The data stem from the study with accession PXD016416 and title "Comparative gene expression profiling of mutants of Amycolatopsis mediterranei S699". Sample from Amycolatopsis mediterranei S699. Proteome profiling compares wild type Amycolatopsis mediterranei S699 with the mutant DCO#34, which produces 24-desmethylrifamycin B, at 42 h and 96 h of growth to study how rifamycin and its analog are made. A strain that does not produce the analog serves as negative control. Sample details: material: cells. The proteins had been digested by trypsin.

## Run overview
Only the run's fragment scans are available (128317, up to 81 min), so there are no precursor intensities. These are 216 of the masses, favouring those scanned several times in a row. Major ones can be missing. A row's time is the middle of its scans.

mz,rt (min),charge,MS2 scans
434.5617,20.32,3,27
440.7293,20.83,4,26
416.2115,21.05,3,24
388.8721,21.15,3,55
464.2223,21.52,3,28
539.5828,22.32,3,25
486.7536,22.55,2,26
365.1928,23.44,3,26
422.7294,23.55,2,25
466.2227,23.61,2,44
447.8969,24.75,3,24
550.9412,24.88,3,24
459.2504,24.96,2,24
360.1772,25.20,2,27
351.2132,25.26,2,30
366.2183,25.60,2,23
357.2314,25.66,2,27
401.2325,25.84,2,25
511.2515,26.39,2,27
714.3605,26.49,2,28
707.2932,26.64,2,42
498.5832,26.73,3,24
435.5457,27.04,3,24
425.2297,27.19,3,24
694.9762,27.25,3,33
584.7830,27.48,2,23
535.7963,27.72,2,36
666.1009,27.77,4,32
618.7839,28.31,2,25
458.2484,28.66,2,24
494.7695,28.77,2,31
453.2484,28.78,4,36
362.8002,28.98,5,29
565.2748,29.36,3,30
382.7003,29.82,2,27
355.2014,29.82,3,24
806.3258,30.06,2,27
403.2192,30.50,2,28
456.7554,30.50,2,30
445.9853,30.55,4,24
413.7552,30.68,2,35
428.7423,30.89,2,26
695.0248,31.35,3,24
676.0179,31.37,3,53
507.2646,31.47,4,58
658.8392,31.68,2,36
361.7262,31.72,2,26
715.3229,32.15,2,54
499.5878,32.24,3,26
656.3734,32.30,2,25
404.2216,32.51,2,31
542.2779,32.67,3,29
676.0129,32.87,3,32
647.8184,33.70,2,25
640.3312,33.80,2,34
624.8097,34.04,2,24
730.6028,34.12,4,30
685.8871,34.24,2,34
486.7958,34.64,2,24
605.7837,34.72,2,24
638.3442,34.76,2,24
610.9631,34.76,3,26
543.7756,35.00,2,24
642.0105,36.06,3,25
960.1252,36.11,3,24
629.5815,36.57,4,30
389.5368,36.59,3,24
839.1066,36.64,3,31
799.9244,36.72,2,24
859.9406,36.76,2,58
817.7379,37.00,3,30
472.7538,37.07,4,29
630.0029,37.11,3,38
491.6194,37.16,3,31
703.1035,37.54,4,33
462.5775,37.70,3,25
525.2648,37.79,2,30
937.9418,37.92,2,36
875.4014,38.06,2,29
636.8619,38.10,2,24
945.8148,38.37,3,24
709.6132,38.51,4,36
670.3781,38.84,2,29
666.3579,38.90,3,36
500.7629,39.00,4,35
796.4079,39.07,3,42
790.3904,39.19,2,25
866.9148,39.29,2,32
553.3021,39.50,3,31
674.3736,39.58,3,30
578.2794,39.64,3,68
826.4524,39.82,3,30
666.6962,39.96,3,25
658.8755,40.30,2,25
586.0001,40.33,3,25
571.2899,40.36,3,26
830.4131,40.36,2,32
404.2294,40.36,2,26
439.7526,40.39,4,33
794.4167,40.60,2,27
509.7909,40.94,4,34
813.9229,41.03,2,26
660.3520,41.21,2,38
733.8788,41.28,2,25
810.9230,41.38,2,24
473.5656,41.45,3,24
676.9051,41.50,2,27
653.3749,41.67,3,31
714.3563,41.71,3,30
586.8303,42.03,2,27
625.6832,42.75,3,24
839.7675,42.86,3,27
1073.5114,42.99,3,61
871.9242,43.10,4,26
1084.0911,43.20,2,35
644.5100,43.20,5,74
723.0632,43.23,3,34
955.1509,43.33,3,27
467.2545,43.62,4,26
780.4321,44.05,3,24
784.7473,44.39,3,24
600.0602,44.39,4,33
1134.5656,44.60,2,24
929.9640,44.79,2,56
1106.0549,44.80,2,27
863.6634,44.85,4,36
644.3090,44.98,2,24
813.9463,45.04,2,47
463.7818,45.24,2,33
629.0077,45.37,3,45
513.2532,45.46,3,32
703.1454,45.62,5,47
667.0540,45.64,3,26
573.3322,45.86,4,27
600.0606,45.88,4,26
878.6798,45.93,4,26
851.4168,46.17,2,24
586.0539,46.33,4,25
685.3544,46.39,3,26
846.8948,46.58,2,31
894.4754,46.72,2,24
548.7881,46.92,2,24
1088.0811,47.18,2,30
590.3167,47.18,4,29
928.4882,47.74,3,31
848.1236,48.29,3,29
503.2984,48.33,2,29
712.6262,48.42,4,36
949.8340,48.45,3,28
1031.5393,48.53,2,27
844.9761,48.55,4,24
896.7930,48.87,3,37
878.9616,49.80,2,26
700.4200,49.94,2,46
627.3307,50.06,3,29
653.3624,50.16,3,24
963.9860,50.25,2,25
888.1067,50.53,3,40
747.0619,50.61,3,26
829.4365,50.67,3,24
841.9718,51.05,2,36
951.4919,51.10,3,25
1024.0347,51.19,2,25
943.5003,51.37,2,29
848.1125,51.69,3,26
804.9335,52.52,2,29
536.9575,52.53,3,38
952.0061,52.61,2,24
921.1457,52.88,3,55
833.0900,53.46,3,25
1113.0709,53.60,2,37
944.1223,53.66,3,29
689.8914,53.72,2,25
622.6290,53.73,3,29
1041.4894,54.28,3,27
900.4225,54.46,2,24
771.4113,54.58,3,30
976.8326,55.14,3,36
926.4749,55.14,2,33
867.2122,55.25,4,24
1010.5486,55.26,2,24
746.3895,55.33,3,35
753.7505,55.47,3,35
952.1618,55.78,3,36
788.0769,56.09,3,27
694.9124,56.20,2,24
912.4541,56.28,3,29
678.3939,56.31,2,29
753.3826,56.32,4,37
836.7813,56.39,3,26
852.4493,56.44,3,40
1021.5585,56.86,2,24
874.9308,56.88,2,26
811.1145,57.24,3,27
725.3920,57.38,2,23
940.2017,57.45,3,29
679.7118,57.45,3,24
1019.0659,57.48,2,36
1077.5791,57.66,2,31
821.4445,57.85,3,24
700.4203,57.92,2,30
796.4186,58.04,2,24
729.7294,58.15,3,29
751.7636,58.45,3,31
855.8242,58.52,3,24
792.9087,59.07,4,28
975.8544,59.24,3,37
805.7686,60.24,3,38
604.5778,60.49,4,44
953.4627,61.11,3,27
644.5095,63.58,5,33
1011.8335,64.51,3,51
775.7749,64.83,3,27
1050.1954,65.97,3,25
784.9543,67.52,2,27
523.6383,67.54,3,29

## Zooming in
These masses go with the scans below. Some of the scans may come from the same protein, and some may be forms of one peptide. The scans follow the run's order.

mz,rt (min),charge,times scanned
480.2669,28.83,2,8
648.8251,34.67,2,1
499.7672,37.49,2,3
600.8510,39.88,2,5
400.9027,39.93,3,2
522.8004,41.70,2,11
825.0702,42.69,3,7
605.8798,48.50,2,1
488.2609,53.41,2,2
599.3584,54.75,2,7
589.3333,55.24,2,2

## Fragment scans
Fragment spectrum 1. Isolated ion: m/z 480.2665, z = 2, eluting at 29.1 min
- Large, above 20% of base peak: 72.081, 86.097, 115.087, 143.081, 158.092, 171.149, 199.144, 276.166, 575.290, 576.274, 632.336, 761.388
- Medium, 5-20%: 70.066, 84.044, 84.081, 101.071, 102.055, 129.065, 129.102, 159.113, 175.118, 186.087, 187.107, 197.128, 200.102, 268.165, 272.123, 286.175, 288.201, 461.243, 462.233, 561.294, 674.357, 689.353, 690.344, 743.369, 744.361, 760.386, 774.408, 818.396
Ranked matches:
- VVSVNTANR 0.99
Protein: Large ribosomal subunit protein uL23 (rplW, A0A9R0NRA8)
Fragment assignments: 171.149 a(2) | 72.081 imm(V) | 761.388 y(7) | 199.144 b(2) | 575.290 y(5) | 158.092 y(1)-NH3 | 175.118 y(1) | 186.087 internal AN | 674.357 y(6) | 159.113 internal VS-CO | 268.165 b(3)-H2O | 187.107 internal VS | 744.361 y(7)-NH3 | 286.175 b(3) | 461.243 y(4)
Likely co-fragmented peptide: AAELNADTR (2+), giving 143.081 b(2) | 272.123 b(3) | 276.166 y(2) | 462.233 y(4) | 576.274 y(5) | 689.353 y(6) | 818.396 y(7)

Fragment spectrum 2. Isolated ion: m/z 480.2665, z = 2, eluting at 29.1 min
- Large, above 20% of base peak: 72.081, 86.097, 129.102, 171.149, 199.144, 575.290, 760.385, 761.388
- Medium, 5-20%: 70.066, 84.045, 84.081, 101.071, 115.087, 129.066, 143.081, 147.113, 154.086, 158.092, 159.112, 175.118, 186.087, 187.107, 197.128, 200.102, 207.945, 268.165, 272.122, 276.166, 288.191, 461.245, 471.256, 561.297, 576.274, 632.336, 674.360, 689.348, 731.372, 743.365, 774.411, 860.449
Same precursor as scan 1 and at about the same time. The peaks in common include that scan's b(2), y(1), y(4), y(5), y(6) and y(7).
Ranked matches:
- VVSVNTANR 0.99
Protein: Large ribosomal subunit protein uL23 (rplW, A0A9R0NRA8)
Fragment assignments: 171.149 a(2) | 72.081 imm(V) | 761.388 y(7) | 199.144 b(2) | 575.290 y(5) | 158.092 y(1)-NH3 | 674.360 y(6) | 175.118 y(1) | 159.112 internal VS-CO | 186.087 internal AN | 471.256 precursor-H2O²⁺ | 860.449 y(8) | 187.107 internal VS | 268.165 b(3)-H2O | 461.245 y(4)

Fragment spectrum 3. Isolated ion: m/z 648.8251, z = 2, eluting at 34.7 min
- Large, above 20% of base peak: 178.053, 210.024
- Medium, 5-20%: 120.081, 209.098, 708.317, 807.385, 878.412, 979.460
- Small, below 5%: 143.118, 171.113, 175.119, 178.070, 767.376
Ranked matches:
- AVFTAVSDTTER 0.99
Protein: histidine kinase (RAM_30220, A0A9R0UB54)
Fragment assignments: 708.317 y(6) | 807.385 y(7) | 979.460 y(9) | 120.081 imm(F) | 175.119 y(1) | 171.113 b(2) | 143.118 a(2)

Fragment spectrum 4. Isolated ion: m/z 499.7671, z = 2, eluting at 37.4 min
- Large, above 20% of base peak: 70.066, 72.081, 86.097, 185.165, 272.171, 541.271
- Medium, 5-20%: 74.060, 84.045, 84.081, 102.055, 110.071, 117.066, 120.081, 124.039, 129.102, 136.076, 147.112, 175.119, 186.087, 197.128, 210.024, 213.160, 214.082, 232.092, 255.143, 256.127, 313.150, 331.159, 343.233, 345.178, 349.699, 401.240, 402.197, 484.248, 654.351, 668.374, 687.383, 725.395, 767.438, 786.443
Ranked matches:
- (cam)-SSVAIPDPR 0.75
Protein: Large ribosomal subunit protein uL23 (rplW, A0A9R0NRA8), if the peptide is right
Fragment assignments: 272.171 y(2) | 72.081 imm(V) | 86.097 imm(L/I) | 70.066 imm(P) | 402.197 b(4) | 175.119 y(1) | 668.374 y(6) | 214.082 b(2)-H2O | 117.066 a(1) | 767.438 y(7) | 232.092 b(2) | 484.248 y(4) | 255.143 y(2)-NH3 | 313.150 b(3)-H2O | 331.159 b(3)

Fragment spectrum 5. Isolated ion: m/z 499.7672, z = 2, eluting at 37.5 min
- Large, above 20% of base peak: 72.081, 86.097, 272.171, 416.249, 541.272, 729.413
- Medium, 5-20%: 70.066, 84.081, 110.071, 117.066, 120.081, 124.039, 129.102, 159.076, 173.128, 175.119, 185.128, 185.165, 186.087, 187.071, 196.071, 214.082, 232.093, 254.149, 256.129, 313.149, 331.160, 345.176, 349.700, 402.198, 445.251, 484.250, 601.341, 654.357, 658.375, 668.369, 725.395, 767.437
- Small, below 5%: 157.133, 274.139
Ranked matches:
- (cam)-SSVAIPDPR 0.70
Protein: Large ribosomal subunit protein uL23 (rplW, A0A9R0NRA8), if the peptide is right
Fragment assignments: 272.171 y(2) | 86.097 imm(L/I) | 72.081 imm(V) | 70.066 imm(P) | 214.082 b(2)-H2O | 402.198 b(4) | 175.119 y(1) | 668.369 y(6) | 117.066 a(1) | 331.160 b(3) | 767.437 y(7) | 232.093 b(2) | 313.149 b(3)-H2O | 484.250 y(4) | 185.128 internal AI | 157.133 internal AI-CO

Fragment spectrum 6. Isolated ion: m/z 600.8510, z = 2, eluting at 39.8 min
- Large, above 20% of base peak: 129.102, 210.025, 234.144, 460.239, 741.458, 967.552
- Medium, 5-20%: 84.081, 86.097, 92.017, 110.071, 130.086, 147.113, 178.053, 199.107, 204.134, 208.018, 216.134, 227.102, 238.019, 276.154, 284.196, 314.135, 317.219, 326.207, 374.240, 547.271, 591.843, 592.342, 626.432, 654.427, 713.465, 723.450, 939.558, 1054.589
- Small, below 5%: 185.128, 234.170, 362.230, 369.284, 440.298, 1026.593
Ranked matches:
- RAIVTLSPESK 0.99
Protein: Large ribosomal subunit protein uL23 (rplW, A0A9R0NRA8)
Fragment assignments: 234.144 y(2) | 741.458 b(7) | 967.552 b(9) | 460.239 y(4) | 129.102 y(1)-H2O | 147.113 y(1) | 86.097 imm(L/I) | 939.558 a(9) | 654.427 b(6) | 1054.589 b(10) | 84.081 imm(K-NH3) | 592.342 precursor-NH3²⁺ | 284.196 internal AIV | 723.450 b(7)-H2O | 591.843 precursor-H2O²⁺ | 227.102 internal PE | 547.271 y(5) | 713.465 a(7) | 314.135 internal SPE | 130.086 y(1)-NH3 | 216.134 y(2)-H2O | 199.107 internal PE-CO | 626.432 a(6) | 362.230 b(7)-H2O²⁺ | 1026.593 a(10) | 185.128 internal AI | 440.298 b(4)

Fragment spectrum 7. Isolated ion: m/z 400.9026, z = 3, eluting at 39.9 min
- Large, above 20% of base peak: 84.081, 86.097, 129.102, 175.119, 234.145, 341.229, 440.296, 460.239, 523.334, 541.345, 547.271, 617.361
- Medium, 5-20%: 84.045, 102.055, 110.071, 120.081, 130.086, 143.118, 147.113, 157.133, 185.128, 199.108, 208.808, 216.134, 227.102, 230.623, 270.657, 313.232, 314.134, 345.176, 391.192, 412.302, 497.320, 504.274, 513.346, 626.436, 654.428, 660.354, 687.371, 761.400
Same neutral mass as scan 6, at another charge and at about the same time. The peaks in common include that scan's b(4), b(6), y(1), y(2), y(4) and y(5).
Ranked matches:
- RAIVTLSPESK 0.99
Protein: Large ribosomal subunit protein uL23 (rplW, A0A9R0NRA8)
Fragment assignments: 86.097 imm(L/I) | 460.239 y(4) | 440.296 b(4) | 547.271 y(5) | 541.345 b(5) | 341.229 b(3) | 523.334 b(5)-H2O | 234.145 y(2) | 129.102 y(1)-H2O | 84.081 imm(K-NH3) | 412.302 a(4) | 230.623 y(4)²⁺ | 157.133 internal AI-CO | 654.428 b(6) | 660.354 y(6) | 313.232 a(3) | 227.102 internal PE | 626.436 a(6) | 147.113 y(1) | 314.134 internal SPE | 185.128 internal AI | 130.086 y(1)-NH3 | 513.346 a(5) | 761.400 y(7) | 84.045 imm(E-H2O) | 216.134 y(2)-H2O | 102.055 imm(E) | 345.176 y(3)-H2O | 199.108 internal PE-CO

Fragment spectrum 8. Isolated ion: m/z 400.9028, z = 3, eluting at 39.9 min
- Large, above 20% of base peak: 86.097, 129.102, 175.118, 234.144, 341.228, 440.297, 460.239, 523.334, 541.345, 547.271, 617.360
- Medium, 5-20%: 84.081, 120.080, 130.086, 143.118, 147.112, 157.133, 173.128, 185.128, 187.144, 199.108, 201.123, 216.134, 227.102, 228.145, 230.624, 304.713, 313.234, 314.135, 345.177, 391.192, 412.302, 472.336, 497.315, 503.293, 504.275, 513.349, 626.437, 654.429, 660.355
Same precursor as scan 7 and at about the same time. The peaks in common include that scan's b(5), b(6), y(1), y(2), y(4), y(4)²⁺, y(5) and y(6).
Ranked matches:
- RAIVTLSPESK 0.99
Protein: Large ribosomal subunit protein uL23 (rplW, A0A9R0NRA8)
Fragment assignments: 86.097 imm(L/I) | 460.239 y(4) | 541.345 b(5) | 440.297 b(4) | 341.228 b(3) | 523.334 b(5)-H2O | 234.144 y(2) | 547.271 y(5) | 129.102 y(1)-H2O | 84.081 imm(K-NH3) | 412.302 a(4) | 654.429 b(6) | 313.234 a(3) | 157.133 internal AI-CO | 230.624 y(4)²⁺ | 314.135 internal SPE | 660.355 y(6) | 227.102 internal PE | 147.112 y(1) | 626.437 a(6) | 173.128 internal VT-CO | 199.108 internal PE-CO | 345.177 y(3)-H2O | 513.349 a(5) | 201.123 internal VT | 130.086 y(1)-NH3 | 216.134 y(2)-H2O | 185.128 internal AI | 228.145 b(2)

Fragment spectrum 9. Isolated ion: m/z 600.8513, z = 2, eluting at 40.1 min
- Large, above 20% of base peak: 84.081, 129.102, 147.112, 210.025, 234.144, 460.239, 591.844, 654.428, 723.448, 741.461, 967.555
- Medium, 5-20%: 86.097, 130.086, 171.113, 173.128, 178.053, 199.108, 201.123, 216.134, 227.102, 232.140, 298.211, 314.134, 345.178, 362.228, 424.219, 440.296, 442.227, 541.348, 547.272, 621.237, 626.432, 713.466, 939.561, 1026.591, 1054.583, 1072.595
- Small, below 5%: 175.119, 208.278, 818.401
Same precursor as scan 6 and at about the same time. Recurring here: scan 6's b(6), b(7), b(9), b(10), y(1), y(2), y(4) and y(5).
Ranked matches:
- RAIVTLSPESK 0.99
Protein: Large ribosomal subunit protein uL23 (rplW, A0A9R0NRA8)
Fragment assignments: 234.144 y(2) | 741.461 b(7) | 967.555 b(9) | 460.239 y(4) | 129.102 y(1)-H2O | 147.112 y(1) | 84.081 imm(K-NH3) | 654.428 b(6) | 591.844 precursor-H2O²⁺ | 723.448 b(7)-H2O | 86.097 imm(L/I) | 939.561 a(9) | 216.134 y(2)-H2O | 227.102 internal PE | 314.134 internal SPE | 130.086 y(1)-NH3 | 713.466 a(7) | 1054.583 b(10) | 547.272 y(5) | 173.128 internal VT-CO | 199.108 internal PE-CO | 362.228 b(7)-H2O²⁺ | 626.432 a(6) | 541.348 b(5) | 442.227 y(4)-H2O | 440.296 b(4) | 1026.591 a(10) | 345.178 y(3)-H2O | 201.123 internal VT

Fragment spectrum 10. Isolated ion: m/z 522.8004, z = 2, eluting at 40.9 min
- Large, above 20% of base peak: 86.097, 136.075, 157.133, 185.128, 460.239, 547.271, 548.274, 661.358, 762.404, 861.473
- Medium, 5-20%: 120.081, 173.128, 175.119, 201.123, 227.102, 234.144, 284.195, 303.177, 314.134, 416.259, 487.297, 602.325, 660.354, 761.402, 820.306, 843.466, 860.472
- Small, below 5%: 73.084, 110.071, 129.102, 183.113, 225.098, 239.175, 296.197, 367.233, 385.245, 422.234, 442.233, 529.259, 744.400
Compared with scan 7, the neutral mass is about 156.10 Da lighter. The peaks in common include scan 7's y(2), y(4), y(5), y(6) and y(7). Shifted by that mass: that scan's b(3) to 185.128 (b(2) here), b(4) to 284.195 (b(3) here), b(5) to 385.245 (b(4) here).
Ranked matches:
- AIVTLSPESK 0.99
Protein: Large ribosomal subunit protein uL23 (rplW, A0A9R0NRA8)
Fragment assignments: 157.133 a(2) | 185.128 b(2) | 86.097 imm(L/I) | 460.239 y(4) | 547.271 y(5) | 761.402 y(7) | 234.144 y(2) | 201.123 internal VT | 660.354 y(6) | 173.128 internal VT-CO | 860.472 y(8) | 314.134 internal SPE | 284.195 b(3) | 227.102 internal PE | 367.233 b(4)-H2O | 129.102 y(1)-H2O | 385.245 b(4) | 529.259 y(5)-H2O | 183.113 internal VT-H2O | 442.233 y(4)-H2O

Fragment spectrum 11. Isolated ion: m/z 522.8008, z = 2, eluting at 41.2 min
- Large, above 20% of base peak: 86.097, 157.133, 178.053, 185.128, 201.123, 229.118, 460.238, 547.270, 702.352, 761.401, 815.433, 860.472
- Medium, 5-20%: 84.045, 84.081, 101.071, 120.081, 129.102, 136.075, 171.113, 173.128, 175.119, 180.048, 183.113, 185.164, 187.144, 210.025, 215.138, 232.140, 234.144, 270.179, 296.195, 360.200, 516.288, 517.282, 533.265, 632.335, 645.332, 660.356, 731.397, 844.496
The same precursor as scan 10 and at about the same time. The peaks in common include scan 10's b(2), y(2), y(4), y(5), y(6), y(7) and y(8).
Ranked matches:
- AIVTLSPESK 0.99
Protein: Large ribosomal subunit protein uL23 (rplW, A0A9R0NRA8)
Fragment assignments: 86.097 imm(L/I) | 157.133 a(2) | 185.128 b(2) | 761.401 y(7) | 860.472 y(8) | 460.238 y(4) | 547.270 y(5) | 660.356 y(6) | 129.102 y(1)-H2O | 234.144 y(2) | 84.081 imm(K-NH3) | 84.045 imm(E-H2O)

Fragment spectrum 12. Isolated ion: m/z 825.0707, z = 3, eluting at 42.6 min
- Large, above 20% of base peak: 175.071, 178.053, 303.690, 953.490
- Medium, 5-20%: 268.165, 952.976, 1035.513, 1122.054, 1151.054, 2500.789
Ranked matches:
- ATTVAHDTRDAELGELATALM(ox)DR 0.55
Protein: histidine kinase (RAM_30220, A0A9R0UB54), if the peptide is right
Fragment assignments: 953.490 b(9) | 1151.054 y(21)²⁺ | 1035.513 y(9)

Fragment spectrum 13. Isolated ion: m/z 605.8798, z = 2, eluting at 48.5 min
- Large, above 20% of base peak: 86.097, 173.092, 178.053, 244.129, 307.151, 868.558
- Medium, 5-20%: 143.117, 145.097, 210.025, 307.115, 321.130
Ranked matches:
- TAAVPVLLLSAR 0.90
Protein: histidine kinase (RAM_30220, A0A9R0UB54)
Fragment assignments: 868.558 y(8) | 244.129 b(3) | 173.092 b(2) | 86.097 imm(L/I) | 145.097 a(2)

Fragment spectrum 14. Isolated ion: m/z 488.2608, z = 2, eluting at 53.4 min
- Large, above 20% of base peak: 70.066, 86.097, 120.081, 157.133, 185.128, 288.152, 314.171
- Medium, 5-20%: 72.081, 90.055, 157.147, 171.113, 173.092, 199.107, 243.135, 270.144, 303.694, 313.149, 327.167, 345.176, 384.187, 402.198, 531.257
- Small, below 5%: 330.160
Ranked matches:
- AIEIFGGPTA 0.99
Protein: Large ribosomal subunit protein uL23 (rplW, A0A9R0NRA8)
Fragment assignments: 157.133 a(2) | 86.097 imm(L/I) | 185.128 b(2) | 70.066 imm(P) | 314.171 b(3) | 288.152 y(3) | 120.081 imm(F) | 384.187 y(5)-H2O | 243.135 internal IE | 531.257 y(6)-H2O | 90.055 y(1) | 270.144 y(3)-H2O | 327.167 y(4)-H2O | 171.113 internal PT-CO | 345.176 y(4) | 173.092 y(2)-H2O | 402.198 y(5) | 199.107 internal PT | 313.149 internal GGPT

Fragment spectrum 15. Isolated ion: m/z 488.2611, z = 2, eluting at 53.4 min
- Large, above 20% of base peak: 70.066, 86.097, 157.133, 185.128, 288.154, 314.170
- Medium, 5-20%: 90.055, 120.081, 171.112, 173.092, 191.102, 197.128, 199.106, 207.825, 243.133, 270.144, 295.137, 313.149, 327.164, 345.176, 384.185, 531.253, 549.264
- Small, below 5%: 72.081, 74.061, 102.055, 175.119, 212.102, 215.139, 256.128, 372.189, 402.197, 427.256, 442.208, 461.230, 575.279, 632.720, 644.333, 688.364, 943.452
The same precursor as scan 14 and at about the same time. Shared peaks include that scan's b(2), b(3), y(1), y(3), y(4) and y(5).
Ranked matches:
- AIEIFGGPTA 0.99
Protein: Large ribosomal subunit protein uL23 (rplW, A0A9R0NRA8)
Fragment assignments: 157.133 a(2) | 70.066 imm(P) | 185.128 b(2) | 86.097 imm(L/I) | 314.170 b(3) | 288.154 y(3) | 384.185 y(5)-H2O | 270.144 y(3)-H2O | 90.055 y(1) | 120.081 imm(F) | 171.112 internal PT-CO | 243.133 internal IE | 313.149 internal GGPT | 199.106 internal PT | 531.253 y(6)-H2O | 345.176 y(4) | 173.092 y(2)-H2O | 549.264 y(6) | 191.102 y(2) | 327.164 y(4)-H2O | 215.139 internal IE-CO | 74.061 imm(T) | 256.128 internal GPT | 402.197 y(5) | 688.364 b(7) | 212.102 internal GGP | 644.333 y(7)-H2O | 427.256 b(4) | 102.055 imm(E)

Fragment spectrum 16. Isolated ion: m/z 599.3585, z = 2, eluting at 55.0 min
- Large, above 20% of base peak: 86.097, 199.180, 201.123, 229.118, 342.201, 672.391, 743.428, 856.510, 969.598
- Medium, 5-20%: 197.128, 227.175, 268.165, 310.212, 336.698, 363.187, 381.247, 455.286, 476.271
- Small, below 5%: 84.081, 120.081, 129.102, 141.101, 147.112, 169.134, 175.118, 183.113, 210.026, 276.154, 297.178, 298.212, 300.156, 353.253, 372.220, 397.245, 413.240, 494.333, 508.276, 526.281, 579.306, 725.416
Ranked matches:
- DILLAPVISEK 0.99
Protein: Large ribosomal subunit protein uL23 (rplW, A0A9R0NRA8)
Fragment assignments: 201.123 a(2) | 229.118 b(2) | 743.428 y(7) | 672.391 y(6) | 86.097 imm(L/I) | 856.510 y(8) | 342.201 b(3) | 969.598 y(9) | 199.180 internal IL-CO | 363.187 y(3) | 227.175 internal IL | 476.271 y(4) | 197.128 internal PV | 310.212 internal PVI | 381.247 internal LAPV | 455.286 b(4) | 268.165 internal APV | 336.698 y(6)²⁺ | 169.134 internal PV-CO | 298.212 internal LLA | 397.245 internal PVIS | 129.102 y(1)-H2O | 276.154 y(2) | 372.220 y(7)²⁺ | 147.112 y(1) | 84.081 imm(K-NH3) | 725.416 y(7)-H2O

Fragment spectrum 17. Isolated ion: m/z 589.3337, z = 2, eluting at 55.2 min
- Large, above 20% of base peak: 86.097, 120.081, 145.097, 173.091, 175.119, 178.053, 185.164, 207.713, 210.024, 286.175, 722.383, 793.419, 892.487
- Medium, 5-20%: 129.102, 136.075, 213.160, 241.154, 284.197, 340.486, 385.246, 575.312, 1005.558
Ranked matches:
- TALVAFTALDR 0.99
Protein: SseB protein N-terminal domain-containing protein (RAM_04765, A0A9R0NRU2)
Fragment assignments: 793.419 y(7) | 86.097 imm(L/I) | 173.091 b(2) | 892.487 y(8) | 722.383 y(6) | 286.175 b(3) | 185.164 internal LV-CO | 175.119 y(1) | 145.097 a(2) | 120.081 imm(F) | 575.312 y(5) | 213.160 internal LV | 284.197 internal ALV | 385.246 b(4)

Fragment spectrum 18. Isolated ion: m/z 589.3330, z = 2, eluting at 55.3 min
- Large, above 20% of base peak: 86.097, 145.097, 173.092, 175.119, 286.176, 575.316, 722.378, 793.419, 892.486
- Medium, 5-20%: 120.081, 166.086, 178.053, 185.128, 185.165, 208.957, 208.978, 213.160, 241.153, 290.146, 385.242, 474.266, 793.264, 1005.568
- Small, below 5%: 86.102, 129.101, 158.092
Same precursor as scan 17 and at about the same time. The peaks in common include that scan's b(2), b(3), b(4), y(1), y(5), y(6), y(7) and y(8).
Ranked matches:
- TALVAFTALDR 0.99
Protein: SseB protein N-terminal domain-containing protein (RAM_04765, A0A9R0NRU2)
Fragment assignments: 793.419 y(7) | 86.097 imm(L/I) | 173.092 b(2) | 286.176 b(3) | 722.378 y(6) | 892.486 y(8) | 145.097 a(2) | 575.316 y(5) | 175.119 y(1) | 185.165 internal LV-CO | 1005.568 y(9) | 120.081 imm(F) | 213.160 internal LV | 185.128 internal AL | 474.266 y(4) | 385.242 b(4) | 290.146 y(2) | 158.092 y(1)-NH3

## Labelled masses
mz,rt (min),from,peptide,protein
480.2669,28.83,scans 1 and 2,VVSVNTANR,rplW
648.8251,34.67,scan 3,AVFTAVSDTTER,histidine kinase (A0A9R0UB54)
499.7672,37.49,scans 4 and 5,(cam)-SSVAIPDPR (uncertain),"rplW, if the peptide is right"
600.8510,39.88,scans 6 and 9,RAIVTLSPESK,rplW
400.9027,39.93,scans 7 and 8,RAIVTLSPESK,rplW
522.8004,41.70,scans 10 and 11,AIVTLSPESK,rplW
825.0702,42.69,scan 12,ATTVAHDTRDAELGELATALM(ox)DR (uncertain),"histidine kinase (A0A9R0UB54), if the peptide is right"
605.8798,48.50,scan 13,TAAVPVLLLSAR,histidine kinase (A0A9R0UB54)
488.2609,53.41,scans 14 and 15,AIEIFGGPTA,rplW
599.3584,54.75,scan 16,DILLAPVISEK,rplW
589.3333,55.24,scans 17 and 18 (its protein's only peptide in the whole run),TALVAFTALDR,SseB protein N-terminal domain-containing protein (A0A9R0NRU2) (rests on one peptide)

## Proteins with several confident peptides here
- Scans 1, 2, 6, 7, 8, 9, 10, 11, 14, 15 and 16: 5 peptides of Large ribosomal subunit protein uL23 (rplW, A0A9R0NRA8). These scans cover residues 11-21, 56-64 and 83-103 of its 103 residues. Scans 4 and 5 may belong here too.
- Scans 3 and 13: 2 peptides of histidine kinase (RAM_30220, A0A9R0UB54). These scans cover residues 149-160 and 681-692 of its 1361 residues. Scan 12 may belong here too.